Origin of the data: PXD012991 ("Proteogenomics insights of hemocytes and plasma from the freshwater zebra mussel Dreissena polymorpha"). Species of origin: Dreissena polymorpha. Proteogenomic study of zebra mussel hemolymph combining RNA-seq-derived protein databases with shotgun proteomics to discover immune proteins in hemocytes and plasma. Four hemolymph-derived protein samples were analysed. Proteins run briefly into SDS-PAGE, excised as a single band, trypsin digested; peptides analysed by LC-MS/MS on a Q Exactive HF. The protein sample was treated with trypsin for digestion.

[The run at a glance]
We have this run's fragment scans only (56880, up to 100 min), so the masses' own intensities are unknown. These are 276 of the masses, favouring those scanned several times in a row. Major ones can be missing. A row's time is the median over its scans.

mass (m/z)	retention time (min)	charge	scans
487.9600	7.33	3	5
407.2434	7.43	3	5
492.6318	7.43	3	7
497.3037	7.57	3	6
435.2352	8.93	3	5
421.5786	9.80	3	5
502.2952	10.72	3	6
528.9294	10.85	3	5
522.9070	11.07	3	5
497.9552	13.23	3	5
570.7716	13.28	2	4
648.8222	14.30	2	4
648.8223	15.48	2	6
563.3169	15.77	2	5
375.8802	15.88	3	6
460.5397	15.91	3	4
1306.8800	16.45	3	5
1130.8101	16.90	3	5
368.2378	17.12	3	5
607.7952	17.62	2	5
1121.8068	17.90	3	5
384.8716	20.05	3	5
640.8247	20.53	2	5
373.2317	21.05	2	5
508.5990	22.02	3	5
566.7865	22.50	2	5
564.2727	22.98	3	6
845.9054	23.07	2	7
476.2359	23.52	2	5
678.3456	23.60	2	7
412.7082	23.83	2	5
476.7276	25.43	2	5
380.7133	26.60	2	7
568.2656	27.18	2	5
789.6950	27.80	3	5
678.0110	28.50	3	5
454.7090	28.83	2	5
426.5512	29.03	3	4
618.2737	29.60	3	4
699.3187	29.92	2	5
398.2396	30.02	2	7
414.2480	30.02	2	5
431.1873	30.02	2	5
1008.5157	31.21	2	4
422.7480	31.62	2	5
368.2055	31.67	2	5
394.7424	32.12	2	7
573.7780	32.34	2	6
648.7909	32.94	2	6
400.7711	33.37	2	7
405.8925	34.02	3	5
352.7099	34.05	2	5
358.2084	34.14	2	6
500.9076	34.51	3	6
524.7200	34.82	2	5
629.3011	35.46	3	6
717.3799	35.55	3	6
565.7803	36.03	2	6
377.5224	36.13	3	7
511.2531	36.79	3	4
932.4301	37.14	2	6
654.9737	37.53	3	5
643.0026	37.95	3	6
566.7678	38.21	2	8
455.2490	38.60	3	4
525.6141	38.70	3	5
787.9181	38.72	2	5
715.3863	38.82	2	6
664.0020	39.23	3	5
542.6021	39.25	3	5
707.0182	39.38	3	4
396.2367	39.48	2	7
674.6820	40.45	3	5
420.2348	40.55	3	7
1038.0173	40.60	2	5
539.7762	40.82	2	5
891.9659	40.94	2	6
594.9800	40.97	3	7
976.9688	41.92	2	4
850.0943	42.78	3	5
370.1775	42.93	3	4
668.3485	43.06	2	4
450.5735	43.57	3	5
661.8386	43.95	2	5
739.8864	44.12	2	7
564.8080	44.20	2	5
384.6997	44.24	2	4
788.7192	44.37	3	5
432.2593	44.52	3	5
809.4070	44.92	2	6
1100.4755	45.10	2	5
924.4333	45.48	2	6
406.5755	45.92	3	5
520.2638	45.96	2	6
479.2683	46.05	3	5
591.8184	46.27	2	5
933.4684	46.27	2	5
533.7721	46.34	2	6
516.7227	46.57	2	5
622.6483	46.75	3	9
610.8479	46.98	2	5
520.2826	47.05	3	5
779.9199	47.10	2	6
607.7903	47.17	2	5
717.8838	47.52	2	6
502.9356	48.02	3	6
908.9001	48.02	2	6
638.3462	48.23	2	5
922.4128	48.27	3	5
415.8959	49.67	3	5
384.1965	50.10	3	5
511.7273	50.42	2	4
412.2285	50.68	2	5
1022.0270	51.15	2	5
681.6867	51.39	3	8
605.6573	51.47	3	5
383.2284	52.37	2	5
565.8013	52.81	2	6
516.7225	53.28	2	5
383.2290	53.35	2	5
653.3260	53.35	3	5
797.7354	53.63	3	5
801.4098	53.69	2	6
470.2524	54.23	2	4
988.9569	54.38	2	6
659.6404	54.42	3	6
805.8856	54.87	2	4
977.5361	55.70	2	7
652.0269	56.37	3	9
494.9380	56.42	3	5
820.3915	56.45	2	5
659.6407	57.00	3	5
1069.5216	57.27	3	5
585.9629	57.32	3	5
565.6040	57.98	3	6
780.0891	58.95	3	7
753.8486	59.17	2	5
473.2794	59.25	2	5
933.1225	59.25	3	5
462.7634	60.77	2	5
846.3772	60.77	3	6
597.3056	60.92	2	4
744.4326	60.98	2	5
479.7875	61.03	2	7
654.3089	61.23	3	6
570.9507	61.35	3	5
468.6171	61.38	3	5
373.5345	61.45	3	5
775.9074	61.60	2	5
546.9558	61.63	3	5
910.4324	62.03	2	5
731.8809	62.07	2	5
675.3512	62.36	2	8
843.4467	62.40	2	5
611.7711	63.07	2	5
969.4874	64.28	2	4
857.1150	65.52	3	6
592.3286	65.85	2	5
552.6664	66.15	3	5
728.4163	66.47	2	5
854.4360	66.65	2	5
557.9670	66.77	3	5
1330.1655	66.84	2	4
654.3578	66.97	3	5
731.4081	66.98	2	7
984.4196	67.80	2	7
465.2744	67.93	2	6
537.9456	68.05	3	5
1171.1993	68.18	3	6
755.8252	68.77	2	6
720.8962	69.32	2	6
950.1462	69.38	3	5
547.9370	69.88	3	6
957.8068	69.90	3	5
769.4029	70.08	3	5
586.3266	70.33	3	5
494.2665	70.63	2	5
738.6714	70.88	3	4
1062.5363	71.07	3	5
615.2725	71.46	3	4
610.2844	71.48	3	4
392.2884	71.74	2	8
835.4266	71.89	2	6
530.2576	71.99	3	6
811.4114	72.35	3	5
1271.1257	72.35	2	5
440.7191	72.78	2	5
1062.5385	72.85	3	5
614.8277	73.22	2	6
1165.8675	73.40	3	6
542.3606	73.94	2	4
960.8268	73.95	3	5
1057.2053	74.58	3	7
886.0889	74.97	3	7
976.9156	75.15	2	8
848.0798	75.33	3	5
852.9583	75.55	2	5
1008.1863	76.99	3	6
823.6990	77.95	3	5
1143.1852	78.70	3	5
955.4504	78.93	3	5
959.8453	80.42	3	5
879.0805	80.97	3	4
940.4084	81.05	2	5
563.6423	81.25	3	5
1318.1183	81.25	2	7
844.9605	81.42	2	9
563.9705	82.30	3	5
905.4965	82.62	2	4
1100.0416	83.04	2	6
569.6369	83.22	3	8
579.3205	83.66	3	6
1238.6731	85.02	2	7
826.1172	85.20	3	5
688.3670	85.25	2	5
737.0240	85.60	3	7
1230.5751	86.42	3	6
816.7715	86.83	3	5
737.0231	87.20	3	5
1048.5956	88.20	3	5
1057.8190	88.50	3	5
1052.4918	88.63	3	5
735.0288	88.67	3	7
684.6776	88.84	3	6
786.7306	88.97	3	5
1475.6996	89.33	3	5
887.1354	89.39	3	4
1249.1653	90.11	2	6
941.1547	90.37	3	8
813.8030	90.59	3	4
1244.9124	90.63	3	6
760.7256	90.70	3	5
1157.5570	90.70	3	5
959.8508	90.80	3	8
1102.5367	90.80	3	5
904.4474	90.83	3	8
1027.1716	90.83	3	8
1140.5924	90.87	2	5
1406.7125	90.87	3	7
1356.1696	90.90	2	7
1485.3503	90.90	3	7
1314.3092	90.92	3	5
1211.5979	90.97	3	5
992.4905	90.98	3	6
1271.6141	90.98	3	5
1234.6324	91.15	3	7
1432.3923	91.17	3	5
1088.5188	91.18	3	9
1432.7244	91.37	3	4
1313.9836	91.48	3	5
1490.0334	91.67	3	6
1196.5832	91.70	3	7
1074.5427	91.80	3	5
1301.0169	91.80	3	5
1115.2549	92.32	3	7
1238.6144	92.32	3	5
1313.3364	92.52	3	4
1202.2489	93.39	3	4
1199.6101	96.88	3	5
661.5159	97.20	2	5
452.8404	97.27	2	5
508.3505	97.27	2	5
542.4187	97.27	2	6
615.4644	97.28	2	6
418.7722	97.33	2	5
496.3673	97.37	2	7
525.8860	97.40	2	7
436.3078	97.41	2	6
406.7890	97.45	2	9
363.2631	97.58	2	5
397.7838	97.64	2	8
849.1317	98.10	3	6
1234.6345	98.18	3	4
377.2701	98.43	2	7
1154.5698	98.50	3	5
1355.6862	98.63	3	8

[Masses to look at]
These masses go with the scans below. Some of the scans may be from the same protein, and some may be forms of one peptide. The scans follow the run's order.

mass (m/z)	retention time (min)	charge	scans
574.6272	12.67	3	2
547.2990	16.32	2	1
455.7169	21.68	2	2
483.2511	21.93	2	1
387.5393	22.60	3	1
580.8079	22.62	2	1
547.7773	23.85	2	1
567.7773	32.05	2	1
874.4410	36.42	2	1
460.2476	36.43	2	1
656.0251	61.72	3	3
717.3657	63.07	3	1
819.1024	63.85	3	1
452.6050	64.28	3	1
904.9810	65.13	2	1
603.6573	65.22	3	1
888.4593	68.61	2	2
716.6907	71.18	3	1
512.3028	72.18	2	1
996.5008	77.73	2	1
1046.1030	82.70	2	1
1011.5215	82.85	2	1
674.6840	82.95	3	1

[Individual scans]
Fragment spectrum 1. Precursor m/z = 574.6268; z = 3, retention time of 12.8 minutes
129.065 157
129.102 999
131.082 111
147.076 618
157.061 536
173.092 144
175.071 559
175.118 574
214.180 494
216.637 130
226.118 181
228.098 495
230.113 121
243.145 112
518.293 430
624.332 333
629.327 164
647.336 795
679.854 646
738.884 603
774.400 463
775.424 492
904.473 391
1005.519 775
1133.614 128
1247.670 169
Ion assignments:
147.076	a2
157.061	b2-H2O
173.092	internal AT
175.071	b2
175.118	y1
228.098	b3-H2O
230.113	internal TQ
243.145	internal NK
518.293	y4
624.332	y10^2
629.327	y5-H2O
647.336	y5
679.854	y11-NH3^2
738.884	y12^2
774.400	y13^2
775.424	y6
904.473	y7
1005.519	y8
1133.614	y9
Top candidate: SSATQNKTEKETLER
Confidence: 0.99
Source protein: NADAR domain-containing protein (DPMN_085383, A0A9D3YFM4)

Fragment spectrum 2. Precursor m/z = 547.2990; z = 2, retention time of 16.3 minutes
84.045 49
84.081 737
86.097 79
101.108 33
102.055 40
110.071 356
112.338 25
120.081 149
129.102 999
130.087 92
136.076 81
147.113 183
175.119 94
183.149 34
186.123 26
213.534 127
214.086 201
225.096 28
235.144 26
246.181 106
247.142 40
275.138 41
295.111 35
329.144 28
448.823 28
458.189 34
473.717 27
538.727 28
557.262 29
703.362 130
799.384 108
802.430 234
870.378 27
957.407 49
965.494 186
Ion assignments:
84.045	imm(E-H2O)
84.081	imm(K-NH3)
101.108	a1
102.055	imm(E)
129.102	y1-H2O
130.087	y1-NH3
136.076	imm(Y)
147.113	y1
246.181	y2
275.138	b2-NH3
329.144	internal AEQ
458.189	internal AEQE
703.362	y6
802.430	y7
965.494	y8
Top candidate: KYVAEQEVK
Confidence: 0.99
Source protein: ATP synthase subunit d, mitochondrial (DPMN_025155, A0A9D4LQS5)

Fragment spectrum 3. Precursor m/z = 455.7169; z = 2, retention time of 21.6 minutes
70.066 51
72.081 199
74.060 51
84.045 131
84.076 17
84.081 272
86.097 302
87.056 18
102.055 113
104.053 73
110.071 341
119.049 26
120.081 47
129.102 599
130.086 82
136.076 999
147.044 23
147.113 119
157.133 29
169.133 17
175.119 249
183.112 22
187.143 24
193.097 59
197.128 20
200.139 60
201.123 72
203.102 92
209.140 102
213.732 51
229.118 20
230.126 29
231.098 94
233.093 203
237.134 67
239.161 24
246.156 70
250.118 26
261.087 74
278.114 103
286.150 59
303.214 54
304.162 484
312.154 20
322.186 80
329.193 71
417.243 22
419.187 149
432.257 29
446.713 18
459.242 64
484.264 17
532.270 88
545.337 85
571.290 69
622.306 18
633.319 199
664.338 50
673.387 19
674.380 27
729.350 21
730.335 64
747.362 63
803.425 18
Ion assignments:
74.060	imm(T)
84.045	imm(E-H2O)
86.097	imm(L/I)
87.056	imm(N)
102.055	imm(E)
136.076	imm(Y)
175.119	y1
201.123	internal ID-CO
229.118	internal ID
250.118	a2
261.087	b2-NH3
278.114	b2
286.150	y2-H2O
304.162	y2
419.187	y3
446.713	parent-H2O^2
532.270	y4
633.319	y5
729.350	y6-H2O
730.335	y6-NH3
747.362	y6
Top candidate: YNTIDER
Confidence: 0.99
Source protein: ATP synthase subunit d, mitochondrial (DPMN_025155, A0A9D4LQS5)
Probably mixed in: AKTEMEELERK, 3+, precursor 455.23. Ions: y1 147.113, b2 200.139, y2 303.214, y3 432.257, y4 545.337, y5 674.380, y6 803.425

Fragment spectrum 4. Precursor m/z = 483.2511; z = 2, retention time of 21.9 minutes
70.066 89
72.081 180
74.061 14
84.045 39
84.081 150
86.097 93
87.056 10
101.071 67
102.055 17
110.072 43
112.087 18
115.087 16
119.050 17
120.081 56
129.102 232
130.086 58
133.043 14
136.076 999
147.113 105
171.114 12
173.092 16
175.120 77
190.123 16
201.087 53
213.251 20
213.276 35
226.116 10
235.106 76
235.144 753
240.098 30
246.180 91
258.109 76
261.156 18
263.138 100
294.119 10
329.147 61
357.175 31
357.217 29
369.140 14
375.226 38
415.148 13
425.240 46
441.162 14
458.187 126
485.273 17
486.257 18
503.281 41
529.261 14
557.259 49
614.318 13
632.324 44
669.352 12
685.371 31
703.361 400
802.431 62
Against scan 2, the neutral mass is about 128.10 Da lighter. Shared peaks include that scan's y1, y2, y6 and y7.
Ion assignments:
72.081	imm(V)
84.045	imm(E-H2O)
84.081	imm(K-NH3)
101.071	imm(Q)
102.055	imm(E)
129.102	y1-H2O
130.086	y1-NH3
136.076	imm(Y)
147.113	y1
171.114	internal VA
173.092	internal AE-CO
201.087	internal AE
235.144	a2
240.098	internal EQ-H2O
246.180	y2
258.109	internal EQ
263.138	b2
329.147	internal AEQ
357.175	internal QEV
357.217	y3-H2O
375.226	y3
458.187	internal AEQE
485.273	y4-H2O
486.257	y4-NH3
503.281	y4
614.318	y5-H2O
632.324	y5
703.361	y6
802.431	y7
Top candidate: YVAEQEVK
Confidence: 0.99
Source protein: ATP synthase subunit d, mitochondrial (DPMN_025155, A0A9D4LQS5)

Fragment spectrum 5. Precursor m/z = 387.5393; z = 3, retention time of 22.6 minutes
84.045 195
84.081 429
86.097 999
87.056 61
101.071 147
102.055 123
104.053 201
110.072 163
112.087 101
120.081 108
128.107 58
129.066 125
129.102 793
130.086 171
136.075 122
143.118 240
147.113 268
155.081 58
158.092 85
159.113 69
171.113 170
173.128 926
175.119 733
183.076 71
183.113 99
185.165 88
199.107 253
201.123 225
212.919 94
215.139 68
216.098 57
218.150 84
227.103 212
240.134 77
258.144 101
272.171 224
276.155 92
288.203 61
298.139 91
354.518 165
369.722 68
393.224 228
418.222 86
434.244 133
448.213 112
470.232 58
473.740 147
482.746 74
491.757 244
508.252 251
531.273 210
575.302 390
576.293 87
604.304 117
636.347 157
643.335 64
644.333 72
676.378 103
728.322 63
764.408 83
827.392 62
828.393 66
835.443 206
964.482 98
Ion assignments:
84.045	imm(E-H2O)
84.081	imm(K-NH3)
101.071	imm(Q)
102.055	imm(E)
112.087	imm(R-NH3)
120.081	imm(F)
158.092	y1-NH3
175.119	y1
298.139	internal PEA
354.518	y9^3
393.224	y3
418.222	y7^2
473.740	y8-H2O^2
482.746	y8^2
508.252	y4
531.273	y9^2
636.347	y5
764.408	y6
835.443	y7
964.482	y8
Top candidate: VPEAQKDAFR
Confidence: 0.99
Source protein: ATP synthase subunit d, mitochondrial (DPMN_025155, A0A9D4LQS5)

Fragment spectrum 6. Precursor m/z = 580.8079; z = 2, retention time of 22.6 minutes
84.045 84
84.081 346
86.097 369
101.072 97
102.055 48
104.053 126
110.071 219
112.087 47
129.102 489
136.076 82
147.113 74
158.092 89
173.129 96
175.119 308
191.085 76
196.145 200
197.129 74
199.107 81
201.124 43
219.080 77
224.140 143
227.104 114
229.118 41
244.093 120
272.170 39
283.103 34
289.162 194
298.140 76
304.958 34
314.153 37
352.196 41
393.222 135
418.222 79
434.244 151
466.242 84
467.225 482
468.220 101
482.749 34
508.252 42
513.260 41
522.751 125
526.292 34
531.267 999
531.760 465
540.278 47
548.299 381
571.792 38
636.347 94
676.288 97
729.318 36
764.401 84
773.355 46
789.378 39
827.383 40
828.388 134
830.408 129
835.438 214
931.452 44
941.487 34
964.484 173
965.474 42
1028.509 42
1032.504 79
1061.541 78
The same neutral mass as scan 5, at another charge and at about the same time. Shared peaks include scan 5's y4, y5, y6, y7, y7^2, y8, y8^2 and y9^2.
Ion assignments:
84.045	imm(E-H2O)
84.081	imm(K-NH3)
101.072	imm(Q)
102.055	imm(E)
112.087	imm(R-NH3)
158.092	y1-NH3
175.119	y1
197.129	b2
298.140	internal PEA
393.222	y3
418.222	y7^2
482.749	y8^2
508.252	y4
522.751	y9-NH3^2
531.267	y9^2
571.792	parent-H2O^2
636.347	y5
764.401	y6
835.438	y7
964.484	y8
1061.541	y9
Top candidate: VPEAQKDAFR
Confidence: 0.99
Source protein: ATP synthase subunit d, mitochondrial (DPMN_025155, A0A9D4LQS5)

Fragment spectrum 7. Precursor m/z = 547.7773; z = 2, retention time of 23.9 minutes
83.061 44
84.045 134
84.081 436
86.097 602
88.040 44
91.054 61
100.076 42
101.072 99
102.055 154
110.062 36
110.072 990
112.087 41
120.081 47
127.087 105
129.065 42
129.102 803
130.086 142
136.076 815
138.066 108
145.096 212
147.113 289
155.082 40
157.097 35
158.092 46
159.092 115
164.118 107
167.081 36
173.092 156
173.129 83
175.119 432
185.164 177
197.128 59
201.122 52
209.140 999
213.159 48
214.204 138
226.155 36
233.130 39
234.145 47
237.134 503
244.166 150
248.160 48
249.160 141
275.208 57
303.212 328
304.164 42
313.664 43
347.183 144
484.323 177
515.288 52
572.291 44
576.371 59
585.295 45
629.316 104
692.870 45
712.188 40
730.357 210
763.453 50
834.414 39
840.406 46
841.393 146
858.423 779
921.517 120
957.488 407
Ion assignments:
84.045	imm(Q-NH3)
101.072	imm(Q)
110.072	imm(H)
112.087	imm(R-NH3)
127.087	internal GP-CO
155.082	internal GP
158.092	y1-NH3
159.092	imm(W)
175.119	y1
209.140	a2
237.134	b2
347.183	b3-H2O
572.291	y4
629.316	y5
730.357	y6
840.406	y7-H2O
841.393	y7-NH3
858.423	y7
957.488	y8
Top candidate: HVQTGPWNR
Confidence: 0.99
Source protein: Uncharacterized protein (DPMN_145833, A0A9D4F4T3)

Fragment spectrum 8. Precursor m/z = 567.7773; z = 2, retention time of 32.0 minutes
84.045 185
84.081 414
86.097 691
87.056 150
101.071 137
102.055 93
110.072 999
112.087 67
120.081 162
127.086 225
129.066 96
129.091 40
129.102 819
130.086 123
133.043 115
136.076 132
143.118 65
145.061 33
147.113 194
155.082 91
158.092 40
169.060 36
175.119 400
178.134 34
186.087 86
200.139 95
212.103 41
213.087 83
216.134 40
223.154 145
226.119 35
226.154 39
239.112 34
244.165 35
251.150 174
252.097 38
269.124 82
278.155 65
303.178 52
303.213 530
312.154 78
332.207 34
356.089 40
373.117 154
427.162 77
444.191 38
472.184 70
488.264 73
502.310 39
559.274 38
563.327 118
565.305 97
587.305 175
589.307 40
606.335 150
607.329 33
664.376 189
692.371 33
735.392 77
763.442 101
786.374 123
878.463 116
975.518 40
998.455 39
Ion assignments: no assignments
Top candidate: no reliable match

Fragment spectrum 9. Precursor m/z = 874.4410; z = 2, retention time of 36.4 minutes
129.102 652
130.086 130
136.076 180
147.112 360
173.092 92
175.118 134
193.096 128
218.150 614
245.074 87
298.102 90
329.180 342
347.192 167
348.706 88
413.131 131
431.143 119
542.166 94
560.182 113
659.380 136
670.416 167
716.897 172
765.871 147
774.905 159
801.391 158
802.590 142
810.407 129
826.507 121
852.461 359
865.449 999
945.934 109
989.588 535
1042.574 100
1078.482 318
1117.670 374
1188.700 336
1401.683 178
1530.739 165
Ion assignments:
129.102	y1-H2O
130.086	y1-NH3
136.076	imm(Y)
147.112	y1
173.092	a2
218.150	y2
298.102	b3-H2O
329.180	y3-H2O
347.192	y3
413.131	b4-H2O
431.143	b4
542.166	b5-H2O
560.182	b5
659.380	y11^2
670.416	y6
716.897	y12^2
765.871	b13^2
801.391	b14^2
826.507	y7
865.449	parent-H2O^2
989.588	y8
1078.482	b9
1117.670	y9
1188.700	y10
1401.683	b12
1530.739	b13
Top candidate: EADDEAKYRPLIEAK
Confidence: 0.90
Source protein: ATP synthase subunit d, mitochondrial (DPMN_025155, A0A9D4LQS5)

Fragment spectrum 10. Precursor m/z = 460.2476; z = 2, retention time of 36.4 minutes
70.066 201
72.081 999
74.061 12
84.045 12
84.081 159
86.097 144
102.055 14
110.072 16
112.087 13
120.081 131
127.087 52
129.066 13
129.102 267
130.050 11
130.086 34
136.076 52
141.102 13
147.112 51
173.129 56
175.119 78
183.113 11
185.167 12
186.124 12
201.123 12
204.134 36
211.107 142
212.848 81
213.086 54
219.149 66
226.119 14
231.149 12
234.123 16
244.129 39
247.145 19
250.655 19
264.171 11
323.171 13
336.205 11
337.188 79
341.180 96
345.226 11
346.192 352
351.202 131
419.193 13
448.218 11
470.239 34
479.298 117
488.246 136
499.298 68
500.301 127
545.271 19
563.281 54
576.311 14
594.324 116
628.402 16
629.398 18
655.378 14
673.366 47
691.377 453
Ion assignments:
70.066	imm(P)
72.081	imm(V)
84.081	imm(K-NH3)
102.055	a1
120.081	imm(F)
129.102	y1-H2O
130.050	b1
130.086	y1-NH3
147.112	y1
186.124	y2-H2O
201.123	a2
204.134	y2
211.107	b2-H2O
213.086	internal PD
244.129	internal DK
337.188	y6-H2O^2
341.180	internal PDK
346.192	y6^2
351.202	y3
448.218	internal DKFG
479.298	y4
488.246	internal PDKF
545.271	internal PDKFG
576.311	y5-H2O
594.324	y5
673.366	y6-H2O
691.377	y6
Top candidate: [+42.0106]-SVPDKFGK
Confidence: 0.99
Source protein: ATP synthase F(0) complex subunit e, mitochondrial (DPMN_098180, A0A9D4LCJ4)

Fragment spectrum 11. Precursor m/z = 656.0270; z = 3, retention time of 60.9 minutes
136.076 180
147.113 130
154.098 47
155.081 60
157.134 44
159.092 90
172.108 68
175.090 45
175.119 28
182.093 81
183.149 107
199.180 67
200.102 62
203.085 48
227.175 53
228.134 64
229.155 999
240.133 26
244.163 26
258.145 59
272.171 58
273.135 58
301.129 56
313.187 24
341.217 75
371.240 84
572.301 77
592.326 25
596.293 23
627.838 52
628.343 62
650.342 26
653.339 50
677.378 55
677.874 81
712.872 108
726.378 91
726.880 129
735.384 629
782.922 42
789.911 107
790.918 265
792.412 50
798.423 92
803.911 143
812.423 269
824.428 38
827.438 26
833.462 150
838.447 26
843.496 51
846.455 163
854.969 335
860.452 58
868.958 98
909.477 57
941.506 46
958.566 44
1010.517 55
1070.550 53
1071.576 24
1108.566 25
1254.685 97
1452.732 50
Ion assignments:
147.113	y1
159.092	imm(W)
172.108	a2
182.093	b2-H2O
200.102	b2
258.145	y2-NH3
313.187	b3
572.301	y5
592.326	y10^2
596.293	b5-NH3
627.838	y11^2
628.343	y11^2 iso1
650.342	parent-NH3^3
677.378	y12^2
677.874	y12^2 iso1
827.438	y14^2
846.455	b15^2
941.506	y8
1070.550	y9
1254.685	y11
Top candidate: QAINWVALENRVPEAQK
Confidence: 0.90
Source protein: ATP synthase subunit d, mitochondrial (DPMN_025155, A0A9D4LQS5)

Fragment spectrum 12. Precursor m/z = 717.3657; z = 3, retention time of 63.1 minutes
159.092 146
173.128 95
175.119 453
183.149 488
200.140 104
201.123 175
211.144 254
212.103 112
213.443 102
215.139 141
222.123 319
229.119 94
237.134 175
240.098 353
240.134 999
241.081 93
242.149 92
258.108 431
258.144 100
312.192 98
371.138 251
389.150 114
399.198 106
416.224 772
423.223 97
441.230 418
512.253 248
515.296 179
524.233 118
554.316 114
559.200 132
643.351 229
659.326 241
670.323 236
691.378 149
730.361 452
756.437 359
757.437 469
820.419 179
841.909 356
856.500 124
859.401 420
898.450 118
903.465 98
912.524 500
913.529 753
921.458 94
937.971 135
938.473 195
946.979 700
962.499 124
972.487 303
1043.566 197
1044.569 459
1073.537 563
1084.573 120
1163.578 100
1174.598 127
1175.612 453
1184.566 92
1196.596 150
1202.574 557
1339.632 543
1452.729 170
Ion assignments:
175.119	y1
183.149	internal PI-CO
211.144	internal PI
215.139	internal IT
240.134	b2-H2O
258.144	b2
312.192	internal PIT
441.230	internal PITE
512.253	y4
554.316	internal PITEL
659.326	y5
670.323	y11^2
691.378	internal PITELH
730.361	y6
841.909	y14^2
859.401	y7
898.450	y15^2
937.971	y16-H2O^2
938.473	y16-NH3^2
946.979	y16^2
972.487	y8
1073.537	y9
1184.566	y10-H2O
1202.574	y10
1339.632	y11
1452.729	y12
Top candidate: EKPITELHETLEAFAHER
Confidence: 0.99
Source protein: ATP synthase F(0) complex subunit e, mitochondrial (DPMN_098180, A0A9D4LCJ4)

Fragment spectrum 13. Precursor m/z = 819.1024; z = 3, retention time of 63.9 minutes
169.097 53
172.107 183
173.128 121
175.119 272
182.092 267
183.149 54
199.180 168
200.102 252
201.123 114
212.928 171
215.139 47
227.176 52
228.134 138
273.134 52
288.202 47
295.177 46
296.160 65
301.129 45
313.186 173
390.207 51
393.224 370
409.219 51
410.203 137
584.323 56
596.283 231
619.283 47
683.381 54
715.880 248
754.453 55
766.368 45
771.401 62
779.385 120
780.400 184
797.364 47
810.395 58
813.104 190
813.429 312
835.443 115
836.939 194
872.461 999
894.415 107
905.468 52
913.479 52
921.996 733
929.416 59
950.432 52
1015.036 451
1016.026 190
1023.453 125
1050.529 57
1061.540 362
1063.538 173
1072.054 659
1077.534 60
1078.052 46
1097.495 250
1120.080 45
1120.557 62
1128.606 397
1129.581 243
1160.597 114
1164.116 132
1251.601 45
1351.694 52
Against scan 11, this peptide measures about 489.23 Da heavier. Shared peaks include that scan's b2 and b3. Moved by the same mass, divided by the ion's charge: scan 11's y5 to 1061.540 (y9 here), y10^2 to 836.939 (y14^2 here), y11^2 to 872.461 (y15^2 here), y12^2 to 921.996 (y16^2 here), y14^2 to 1072.054 (y18^2 here).
Ion assignments:
172.107	a2
175.119	y1
182.092	b2-H2O
200.102	b2
228.134	internal IN
273.134	internal NW-CO
295.177	b3-H2O
296.160	b3-NH3
301.129	internal NW
313.186	b3
393.224	y3
409.219	b4-H2O
410.203	b4-NH3
596.283	b5-NH3
715.880	y12^2
771.401	y13-H2O^2
780.400	y13^2
813.104	parent-H2O^3
813.429	parent-NH3^3
835.443	y7
836.939	y14^2
872.461	y15^2
913.479	y16-NH3^2
921.996	y16^2
1015.036	y17^2
1061.540	y9
1063.538	y18-NH3^2
1072.054	y18^2
1120.080	y19-NH3^2
1128.606	y19^2
1160.597	y10
1164.116	y20^2
Top candidate: QAINWVALENRVPEAQKDAFR
Confidence: 0.99
Source protein: ATP synthase subunit d, mitochondrial (DPMN_025155, A0A9D4LQS5)

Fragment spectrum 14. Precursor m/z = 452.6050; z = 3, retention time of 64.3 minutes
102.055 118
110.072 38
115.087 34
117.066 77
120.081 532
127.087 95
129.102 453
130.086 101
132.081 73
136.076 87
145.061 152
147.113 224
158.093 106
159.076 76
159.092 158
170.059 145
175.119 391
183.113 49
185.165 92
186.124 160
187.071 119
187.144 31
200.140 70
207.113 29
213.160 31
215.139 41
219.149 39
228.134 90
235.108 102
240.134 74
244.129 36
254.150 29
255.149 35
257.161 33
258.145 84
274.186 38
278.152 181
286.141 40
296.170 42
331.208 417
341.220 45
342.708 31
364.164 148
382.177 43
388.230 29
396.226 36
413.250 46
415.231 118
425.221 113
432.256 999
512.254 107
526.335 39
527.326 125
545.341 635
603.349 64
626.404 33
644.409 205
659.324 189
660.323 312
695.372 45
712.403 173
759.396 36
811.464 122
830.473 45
Ion assignments:
102.055	imm(E)
158.093	y1-NH3
159.076	internal TG
175.119	y1
185.165	internal VL-CO
186.124	b2
187.071	internal GE
187.144	internal LT-CO
200.140	internal NL-CO
213.160	internal VL
215.139	internal LT
228.134	internal NL
240.134	internal TGV-H2O
257.161	y2-NH3
258.145	internal TGV
274.186	y2
286.141	internal GEV
331.208	y3
341.220	internal NLL
396.226	b4-NH3
413.250	b4
415.231	y4-NH3
432.256	y4
526.335	b5
527.326	y5-H2O
545.341	y5
626.404	y6-H2O
644.409	y6
695.372	b7-NH3
712.403	b7
811.464	b8
830.473	y8
Top candidate: GKNLLGEVLTGVR
Confidence: 0.98
Source protein: NADAR domain-containing protein (DPMN_085383, A0A9D3YFM4)

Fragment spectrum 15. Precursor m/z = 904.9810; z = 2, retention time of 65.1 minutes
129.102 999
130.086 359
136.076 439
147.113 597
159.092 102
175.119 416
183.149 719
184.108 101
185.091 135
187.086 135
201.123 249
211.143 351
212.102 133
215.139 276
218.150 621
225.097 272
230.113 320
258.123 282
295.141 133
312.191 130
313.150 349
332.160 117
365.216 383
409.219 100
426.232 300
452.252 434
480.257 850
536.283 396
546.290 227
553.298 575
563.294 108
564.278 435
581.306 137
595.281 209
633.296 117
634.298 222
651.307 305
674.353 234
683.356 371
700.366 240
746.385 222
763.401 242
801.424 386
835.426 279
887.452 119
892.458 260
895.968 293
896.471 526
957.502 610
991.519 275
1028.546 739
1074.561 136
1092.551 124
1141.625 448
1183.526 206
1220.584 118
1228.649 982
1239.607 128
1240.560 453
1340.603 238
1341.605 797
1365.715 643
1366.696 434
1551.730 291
Ion assignments:
129.102	y1-H2O
130.086	y1-NH3
147.113	y1
201.123	y2-NH3
212.102	b2-H2O
215.139	internal TL
218.150	y2
225.097	internal HS
230.113	b2
313.150	b3-H2O
365.216	y3
409.219	internal HSLA
426.232	b4-H2O
452.252	y4
546.290	b11-H2O^2
553.298	y5
563.294	b5-H2O
564.278	b5-NH3
581.306	b5
651.307	b6-NH3
674.353	y13-H2O^2
683.356	y13^2
700.366	y6
763.401	b7-H2O
801.424	y7
835.426	b8-NH3
892.458	b9-NH3
895.968	parent-H2O^2
896.471	parent-NH3^2
957.502	y9
991.519	b10-NH3
1028.546	y10
1092.551	b11-NH3
1141.625	y11
1228.649	y12
1365.715	y13
Top candidate: QTTLHSLAGVTFTSFAK
Confidence: 0.99
Source protein: Uncharacterized protein (DPMN_145833, A0A9D4F4T3)

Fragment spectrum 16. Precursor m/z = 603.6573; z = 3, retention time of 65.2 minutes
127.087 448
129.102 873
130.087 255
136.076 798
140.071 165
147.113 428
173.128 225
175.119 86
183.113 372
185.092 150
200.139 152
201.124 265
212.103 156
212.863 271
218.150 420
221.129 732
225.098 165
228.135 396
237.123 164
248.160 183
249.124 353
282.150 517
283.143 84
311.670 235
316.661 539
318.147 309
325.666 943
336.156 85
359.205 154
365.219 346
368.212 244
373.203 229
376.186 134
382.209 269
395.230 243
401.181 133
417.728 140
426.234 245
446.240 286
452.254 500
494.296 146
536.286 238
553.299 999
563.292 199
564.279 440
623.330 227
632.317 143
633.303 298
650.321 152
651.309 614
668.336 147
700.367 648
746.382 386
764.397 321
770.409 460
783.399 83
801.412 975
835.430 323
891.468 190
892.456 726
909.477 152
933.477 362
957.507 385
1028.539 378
The same neutral mass as scan 15, at another charge and at about the same time. The peaks in common include that scan's y2, y3, y4, y5, y6, y7, y9 and y10.
Ion assignments:
129.102	y1-H2O
130.087	y1-NH3
147.113	y1
183.113	y3^2
200.139	y2-H2O
201.124	y2-NH3
212.103	b2-H2O
218.150	y2
221.129	internal TF-CO
225.098	internal HS
228.135	internal AGV
249.124	internal TF
282.150	b5-H2O^2
318.147	internal FTS-H2O
325.666	b6-H2O^2
336.156	internal FTS
365.219	y3
382.209	b7-H2O^2
417.728	b8-H2O^2
426.234	b4-H2O
446.240	b9-H2O^2
452.254	y4
553.299	y5
563.292	b5-H2O
564.279	b5-NH3
650.321	b6-H2O
651.309	b6-NH3
668.336	b6
700.367	y6
764.397	b7-NH3
783.399	y7-H2O
801.412	y7
835.430	b8-NH3
891.468	b9-H2O
892.456	b9-NH3
909.477	b9
957.507	y9
1028.539	y10
Top candidate: QTTLHSLAGVTFTSFAK
Confidence: 0.99
Source protein: Uncharacterized protein (DPMN_145833, A0A9D4F4T3)

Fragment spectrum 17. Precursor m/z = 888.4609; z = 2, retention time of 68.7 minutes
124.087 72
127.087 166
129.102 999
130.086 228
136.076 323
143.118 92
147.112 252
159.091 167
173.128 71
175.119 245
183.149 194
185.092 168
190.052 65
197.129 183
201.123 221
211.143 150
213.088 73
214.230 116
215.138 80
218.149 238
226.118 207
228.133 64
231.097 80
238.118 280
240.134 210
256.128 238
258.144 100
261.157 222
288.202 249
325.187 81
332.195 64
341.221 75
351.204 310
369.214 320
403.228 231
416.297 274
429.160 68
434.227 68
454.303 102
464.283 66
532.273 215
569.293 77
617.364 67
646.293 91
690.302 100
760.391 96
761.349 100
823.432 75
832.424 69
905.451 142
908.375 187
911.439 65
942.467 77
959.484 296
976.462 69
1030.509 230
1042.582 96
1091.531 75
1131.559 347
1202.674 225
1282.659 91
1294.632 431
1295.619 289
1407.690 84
Ion assignments:
129.102	y1-H2O
130.086	y1-NH3
136.076	imm(Y)
147.112	y1
183.149	a2
211.143	b2
238.118	internal PGT-H2O
256.128	internal PGT
261.157	y3
332.195	y4
341.221	a4
351.204	b4-H2O
369.214	b4
403.228	y5
464.283	b5-H2O
532.273	y6
760.391	y8
942.467	y10-NH3
959.484	y10
1030.509	y11
1131.559	y12
1294.632	y13
1407.690	y14
Top candidate: LPGTIYTAAQEVEAAGGK
Confidence: 0.99
Source protein: Hydroxysteroid dehydrogenase-like protein 2 (DPMN_081157, A0A9D3Y5V6)

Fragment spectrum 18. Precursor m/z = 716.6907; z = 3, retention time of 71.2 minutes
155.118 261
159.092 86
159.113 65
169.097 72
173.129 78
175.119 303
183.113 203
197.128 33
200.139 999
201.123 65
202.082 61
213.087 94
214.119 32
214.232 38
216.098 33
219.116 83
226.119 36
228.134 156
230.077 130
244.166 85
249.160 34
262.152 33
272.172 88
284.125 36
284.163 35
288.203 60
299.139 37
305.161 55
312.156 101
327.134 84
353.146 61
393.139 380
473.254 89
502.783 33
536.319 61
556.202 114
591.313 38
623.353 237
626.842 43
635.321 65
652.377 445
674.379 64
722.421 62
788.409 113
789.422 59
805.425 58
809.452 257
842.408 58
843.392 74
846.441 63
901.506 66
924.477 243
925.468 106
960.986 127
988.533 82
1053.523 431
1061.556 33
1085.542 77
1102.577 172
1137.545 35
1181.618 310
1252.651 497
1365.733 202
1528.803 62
Ion assignments:
175.119	y1
200.139	a2
202.082	internal ND-CO
228.134	b2
230.077	internal ND
299.139	internal YY-CO
305.161	y2-NH3
327.134	internal YY
393.139	internal NDY
536.319	y4
556.202	internal NDYY
591.313	y10^2
623.353	y5
626.842	y11^2
674.379	y12-H2O^2
722.421	y6
809.452	y7
846.441	y14^2
924.477	y8
960.986	y16^2
1053.523	y9
1181.618	y10
1252.651	y11
1365.733	y12
1528.803	y13
Top candidate: NINDYYIAKEDSVSTLFR
Confidence: 0.99
Source protein: Ras GTPase-activating protein 1 (DPMN_111117, A0A9D4KEG4)

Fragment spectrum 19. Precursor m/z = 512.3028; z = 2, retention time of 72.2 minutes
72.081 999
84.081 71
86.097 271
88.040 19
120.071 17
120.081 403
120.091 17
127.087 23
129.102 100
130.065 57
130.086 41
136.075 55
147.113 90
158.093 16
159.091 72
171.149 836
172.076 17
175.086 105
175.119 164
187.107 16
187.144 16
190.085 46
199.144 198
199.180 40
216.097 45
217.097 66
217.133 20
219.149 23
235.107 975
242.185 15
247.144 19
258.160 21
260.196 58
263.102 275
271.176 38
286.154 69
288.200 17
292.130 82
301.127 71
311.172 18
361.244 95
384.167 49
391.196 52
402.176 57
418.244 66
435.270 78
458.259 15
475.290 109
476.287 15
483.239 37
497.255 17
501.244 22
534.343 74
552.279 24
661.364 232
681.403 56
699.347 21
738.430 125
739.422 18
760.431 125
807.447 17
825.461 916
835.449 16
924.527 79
Ion assignments:
72.081	imm(V)
86.097	imm(L/I)
120.081	imm(F)
158.093	y1-NH3
171.149	a2
175.119	y1
187.107	internal VS
199.144	b2
219.149	internal FV-CO
247.144	internal FV
271.176	y2-NH3
288.200	y2
292.130	internal SGF
391.196	internal VSGF
418.244	y3-NH3
435.270	y3
534.343	y4
681.403	y5
738.430	y6
807.447	y7-H2O
825.461	y7
924.527	y8
Top candidate: VVSGFVFLR
Confidence: 0.99
Source protein: Ras GTPase-activating protein 1 (DPMN_111117, A0A9D4KEG4)
Probably mixed in: DFVWNTLK, 2+, precursor 511.77. Ions: y1 147.113, y2 260.196, b2 263.102, y3 361.244, y4 475.290, y5 661.364, y6 760.431

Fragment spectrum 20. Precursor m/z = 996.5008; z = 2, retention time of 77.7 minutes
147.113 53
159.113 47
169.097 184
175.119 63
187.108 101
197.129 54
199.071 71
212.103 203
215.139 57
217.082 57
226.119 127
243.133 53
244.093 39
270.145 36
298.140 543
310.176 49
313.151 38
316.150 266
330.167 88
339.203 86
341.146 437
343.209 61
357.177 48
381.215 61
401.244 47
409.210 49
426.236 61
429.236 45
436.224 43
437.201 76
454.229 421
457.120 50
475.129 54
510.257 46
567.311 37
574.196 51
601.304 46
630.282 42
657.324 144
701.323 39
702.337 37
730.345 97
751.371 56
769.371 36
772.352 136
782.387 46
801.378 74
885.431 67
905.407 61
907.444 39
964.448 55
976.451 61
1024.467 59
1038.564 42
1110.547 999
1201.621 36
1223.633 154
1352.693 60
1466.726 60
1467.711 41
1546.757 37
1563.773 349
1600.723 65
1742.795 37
Ion assignments:
147.113	y1
159.113	a2
169.097	b2-H2O
187.108	b2
199.071	internal SE-H2O
212.103	internal PN
215.139	internal EL-CO
217.082	internal SE
226.119	internal PQ
243.133	internal EL
244.093	internal NE
298.140	b3-H2O
310.176	y2
316.150	b3
330.167	internal SEL
339.203	internal LPQ
341.146	internal PNE
357.177	internal NEL
381.215	y3
429.236	b4
454.229	internal ELPN
510.257	y4
657.324	y5
730.345	internal PQIDFE
751.371	b7-H2O
769.371	b7
772.352	y6
782.387	y13^2
885.431	y7
1110.547	y9
1223.633	y10
1466.726	y12
1546.757	y13-NH3
1563.773	y13
Top candidate: VSELPNELPQIDFEAYK
Confidence: 0.99
Source protein: ATP synthase subunit d, mitochondrial (DPMN_025155, A0A9D4LQS5)

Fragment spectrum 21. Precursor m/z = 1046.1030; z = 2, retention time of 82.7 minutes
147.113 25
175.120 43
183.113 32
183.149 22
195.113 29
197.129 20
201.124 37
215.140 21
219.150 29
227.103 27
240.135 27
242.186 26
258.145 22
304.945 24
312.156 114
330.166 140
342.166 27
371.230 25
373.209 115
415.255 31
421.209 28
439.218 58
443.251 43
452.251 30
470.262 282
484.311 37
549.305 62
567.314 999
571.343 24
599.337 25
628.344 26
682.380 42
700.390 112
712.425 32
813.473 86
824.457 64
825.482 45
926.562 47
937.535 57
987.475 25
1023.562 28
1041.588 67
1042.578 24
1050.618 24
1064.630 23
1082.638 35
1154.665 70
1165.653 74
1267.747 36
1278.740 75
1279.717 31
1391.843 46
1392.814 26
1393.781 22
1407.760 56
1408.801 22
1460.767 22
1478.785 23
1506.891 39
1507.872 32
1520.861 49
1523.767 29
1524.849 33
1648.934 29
Ion assignments:
147.113	y1
183.113	b2-H2O
195.113	internal PP
197.129	internal VP
201.124	b2
227.103	internal PE
242.186	internal IK
258.145	y2-H2O
312.156	b3-H2O
330.166	b3
371.230	internal EIK
373.209	y3
415.255	a4
421.209	internal PPPE
443.251	b4
452.251	y4-H2O
470.262	y4
484.311	internal IKEI
549.305	y5-H2O
567.314	y5
571.343	b5
682.380	b6-H2O
700.390	b6
813.473	b7
824.457	y8
926.562	b8
937.535	y9
1023.562	b9-H2O
1041.588	b9
1050.618	y10
1154.665	b10
1165.653	y11
1267.747	b11
1278.740	y12
1408.801	b13-NH3
1506.891	b14-H2O
1507.872	b14-NH3
1520.861	y14
1648.934	y15
Top candidate: LSEIKEILDIIGTVPPPEK
Confidence: 0.99
Source protein: ATP synthase subunit d, mitochondrial (DPMN_025155, A0A9D4LQS5)

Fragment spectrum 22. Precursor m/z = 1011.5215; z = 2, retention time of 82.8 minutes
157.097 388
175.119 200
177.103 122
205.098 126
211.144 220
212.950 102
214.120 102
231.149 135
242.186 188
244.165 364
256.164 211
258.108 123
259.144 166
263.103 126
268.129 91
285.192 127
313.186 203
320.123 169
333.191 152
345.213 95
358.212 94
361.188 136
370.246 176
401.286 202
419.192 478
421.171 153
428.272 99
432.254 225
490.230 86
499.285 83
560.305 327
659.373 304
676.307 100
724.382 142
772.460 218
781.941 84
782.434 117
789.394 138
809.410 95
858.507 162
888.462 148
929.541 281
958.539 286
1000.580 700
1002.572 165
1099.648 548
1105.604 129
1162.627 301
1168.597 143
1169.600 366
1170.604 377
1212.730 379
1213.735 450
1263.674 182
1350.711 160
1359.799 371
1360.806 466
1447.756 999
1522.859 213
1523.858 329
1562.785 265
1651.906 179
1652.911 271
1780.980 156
Ion assignments:
157.097	b2
244.165	y2
256.164	b3
285.192	a4
313.186	b4
320.123	internal GFD
345.213	y3
419.192	internal VGFD
490.230	internal PSTGF
560.305	y5
659.373	y6
676.307	internal PSTGFW
724.382	y13^2
772.460	y7
958.539	y8
1105.604	y9
1162.627	y10
1263.674	y11
1350.711	y12
1447.756	y13
1562.785	y14
Top candidate: GVVGFDPSTGFWLVQSTPK
Confidence: 0.99
Source protein: Uncharacterized protein (DPMN_145833, A0A9D4F4T3)
Probably mixed in: LKQEYFLVAATLQDIIR, 2+, precursor 1011.08. Ions: y1 175.119, b2 242.186, b3 370.246, y3 401.286, b4 499.285, y7 858.507, y8 929.541, y9 1000.580, y10 1099.648, y11 1212.730, y12 1359.799, y13 1522.859, y14 1651.906

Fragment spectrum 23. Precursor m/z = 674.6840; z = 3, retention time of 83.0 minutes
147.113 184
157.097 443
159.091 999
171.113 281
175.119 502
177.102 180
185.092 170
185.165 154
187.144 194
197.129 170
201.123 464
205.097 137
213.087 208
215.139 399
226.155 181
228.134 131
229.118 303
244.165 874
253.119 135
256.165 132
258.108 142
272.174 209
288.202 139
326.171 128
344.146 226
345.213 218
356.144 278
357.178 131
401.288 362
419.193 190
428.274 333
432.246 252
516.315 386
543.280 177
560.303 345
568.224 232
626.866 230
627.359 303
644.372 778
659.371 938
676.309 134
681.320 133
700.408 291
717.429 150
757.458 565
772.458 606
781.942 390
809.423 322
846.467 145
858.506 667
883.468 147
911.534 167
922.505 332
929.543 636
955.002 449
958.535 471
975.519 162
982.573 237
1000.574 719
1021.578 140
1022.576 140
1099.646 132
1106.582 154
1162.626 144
Same neutral mass as scan 22, at another charge and at about the same time. The peaks in common include scan 22's b3, y2, y3, y5, y6, y7, y8 and y10.
Ion assignments:
147.113	y1
157.097	b2
159.091	imm(W)
226.155	y2-H2O
244.165	y2
256.165	b3
345.213	y3
419.193	internal VGFD
432.246	y4
543.280	y5-NH3
560.303	y5
659.371	y6
676.309	internal PSTGFW
772.458	y7
958.535	y8
1162.626	y10
Top candidate: GVVGFDPSTGFWLVQSTPK
Confidence: 0.99
Source protein: Uncharacterized protein (DPMN_145833, A0A9D4F4T3)
Probably mixed in: LKQEYFLVAATLQDIIR, 3+, precursor 674.39. Ions: y1 175.119, y2 288.202, y3 401.288, y4 516.315, y5 644.372, y6 757.458, b6 809.423, y7 858.506, b7 922.505, y8 929.543, y9 1000.574, y10 1099.646

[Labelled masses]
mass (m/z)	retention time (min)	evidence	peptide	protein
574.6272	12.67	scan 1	SSATQNKTEKETLER	NADAR domain-containing protein (A0A9D3YFM4)
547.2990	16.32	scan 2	KYVAEQEVK	ATP synthase subunit d, mitochondrial (A0A9D4LQS5)
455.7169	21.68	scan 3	YNTIDER	ATP synthase subunit d, mitochondrial (A0A9D4LQS5)
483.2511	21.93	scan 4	YVAEQEVK	ATP synthase subunit d, mitochondrial (A0A9D4LQS5)
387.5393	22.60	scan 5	VPEAQKDAFR	ATP synthase subunit d, mitochondrial (A0A9D4LQS5)
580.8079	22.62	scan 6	VPEAQKDAFR	ATP synthase subunit d, mitochondrial (A0A9D4LQS5)
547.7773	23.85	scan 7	HVQTGPWNR	Uncharacterized protein (A0A9D4F4T3)
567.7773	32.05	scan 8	no label	-
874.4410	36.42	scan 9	EADDEAKYRPLIEAK	ATP synthase subunit d, mitochondrial (A0A9D4LQS5)
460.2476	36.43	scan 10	[+42.0106]-SVPDKFGK	ATP synthase F(0) complex subunit e, mitochondrial (A0A9D4LCJ4)
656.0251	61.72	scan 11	QAINWVALENRVPEAQK	ATP synthase subunit d, mitochondrial (A0A9D4LQS5)
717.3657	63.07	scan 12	EKPITELHETLEAFAHER	ATP synthase F(0) complex subunit e, mitochondrial (A0A9D4LCJ4)
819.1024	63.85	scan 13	QAINWVALENRVPEAQKDAFR	ATP synthase subunit d, mitochondrial (A0A9D4LQS5)
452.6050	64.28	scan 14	GKNLLGEVLTGVR	NADAR domain-containing protein (A0A9D3YFM4)
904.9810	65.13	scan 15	QTTLHSLAGVTFTSFAK	Uncharacterized protein (A0A9D4F4T3)
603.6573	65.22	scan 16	QTTLHSLAGVTFTSFAK	Uncharacterized protein (A0A9D4F4T3)
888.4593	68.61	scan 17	LPGTIYTAAQEVEAAGGK	Hydroxysteroid dehydrogenase-like protein 2 (A0A9D3Y5V6)
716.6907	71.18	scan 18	NINDYYIAKEDSVSTLFR	Ras GTPase-activating protein 1 (A0A9D4KEG4)
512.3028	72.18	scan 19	VVSGFVFLR	Ras GTPase-activating protein 1 (A0A9D4KEG4)
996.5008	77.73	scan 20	VSELPNELPQIDFEAYK	ATP synthase subunit d, mitochondrial (A0A9D4LQS5)
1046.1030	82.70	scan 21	LSEIKEILDIIGTVPPPEK	ATP synthase subunit d, mitochondrial (A0A9D4LQS5)
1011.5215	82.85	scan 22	GVVGFDPSTGFWLVQSTPK	Uncharacterized protein (A0A9D4F4T3)
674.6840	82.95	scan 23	GVVGFDPSTGFWLVQSTPK	Uncharacterized protein (A0A9D4F4T3)

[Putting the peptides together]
- Scans 1 and 14: 2 peptides of NADAR domain-containing protein (DPMN_085383, A0A9D3YFM4). These scans cover residues 174-186 and 264-278 of its 396 residues.
- Scans 2, 3, 4, 5, 6, 9, 11, 13, 20 and 21: 9 peptides of ATP synthase subunit d, mitochondrial (DPMN_025155, A0A9D4LQS5). These scans cover residues 9-29, 42-58, 105-132, 174-180 and 190-204 of its 224 residues.
- Scans 7, 15, 16, 22 and 23: 3 peptides of Uncharacterized protein (DPMN_145833, A0A9D4F4T3). These scans cover residues 65-83 and 154-179 of its 313 residues.
- Scans 10 and 12: 2 peptides of ATP synthase F(0) complex subunit e, mitochondrial (DPMN_098180, A0A9D4LCJ4). These scans cover residues 2-9 and 68-85 of its 119 residues.
- Scans 18 and 19: 2 peptides of Ras GTPase-activating protein 1 (DPMN_111117, A0A9D4KEG4). These scans cover residues 286-303 and 409-417 of its 555 residues.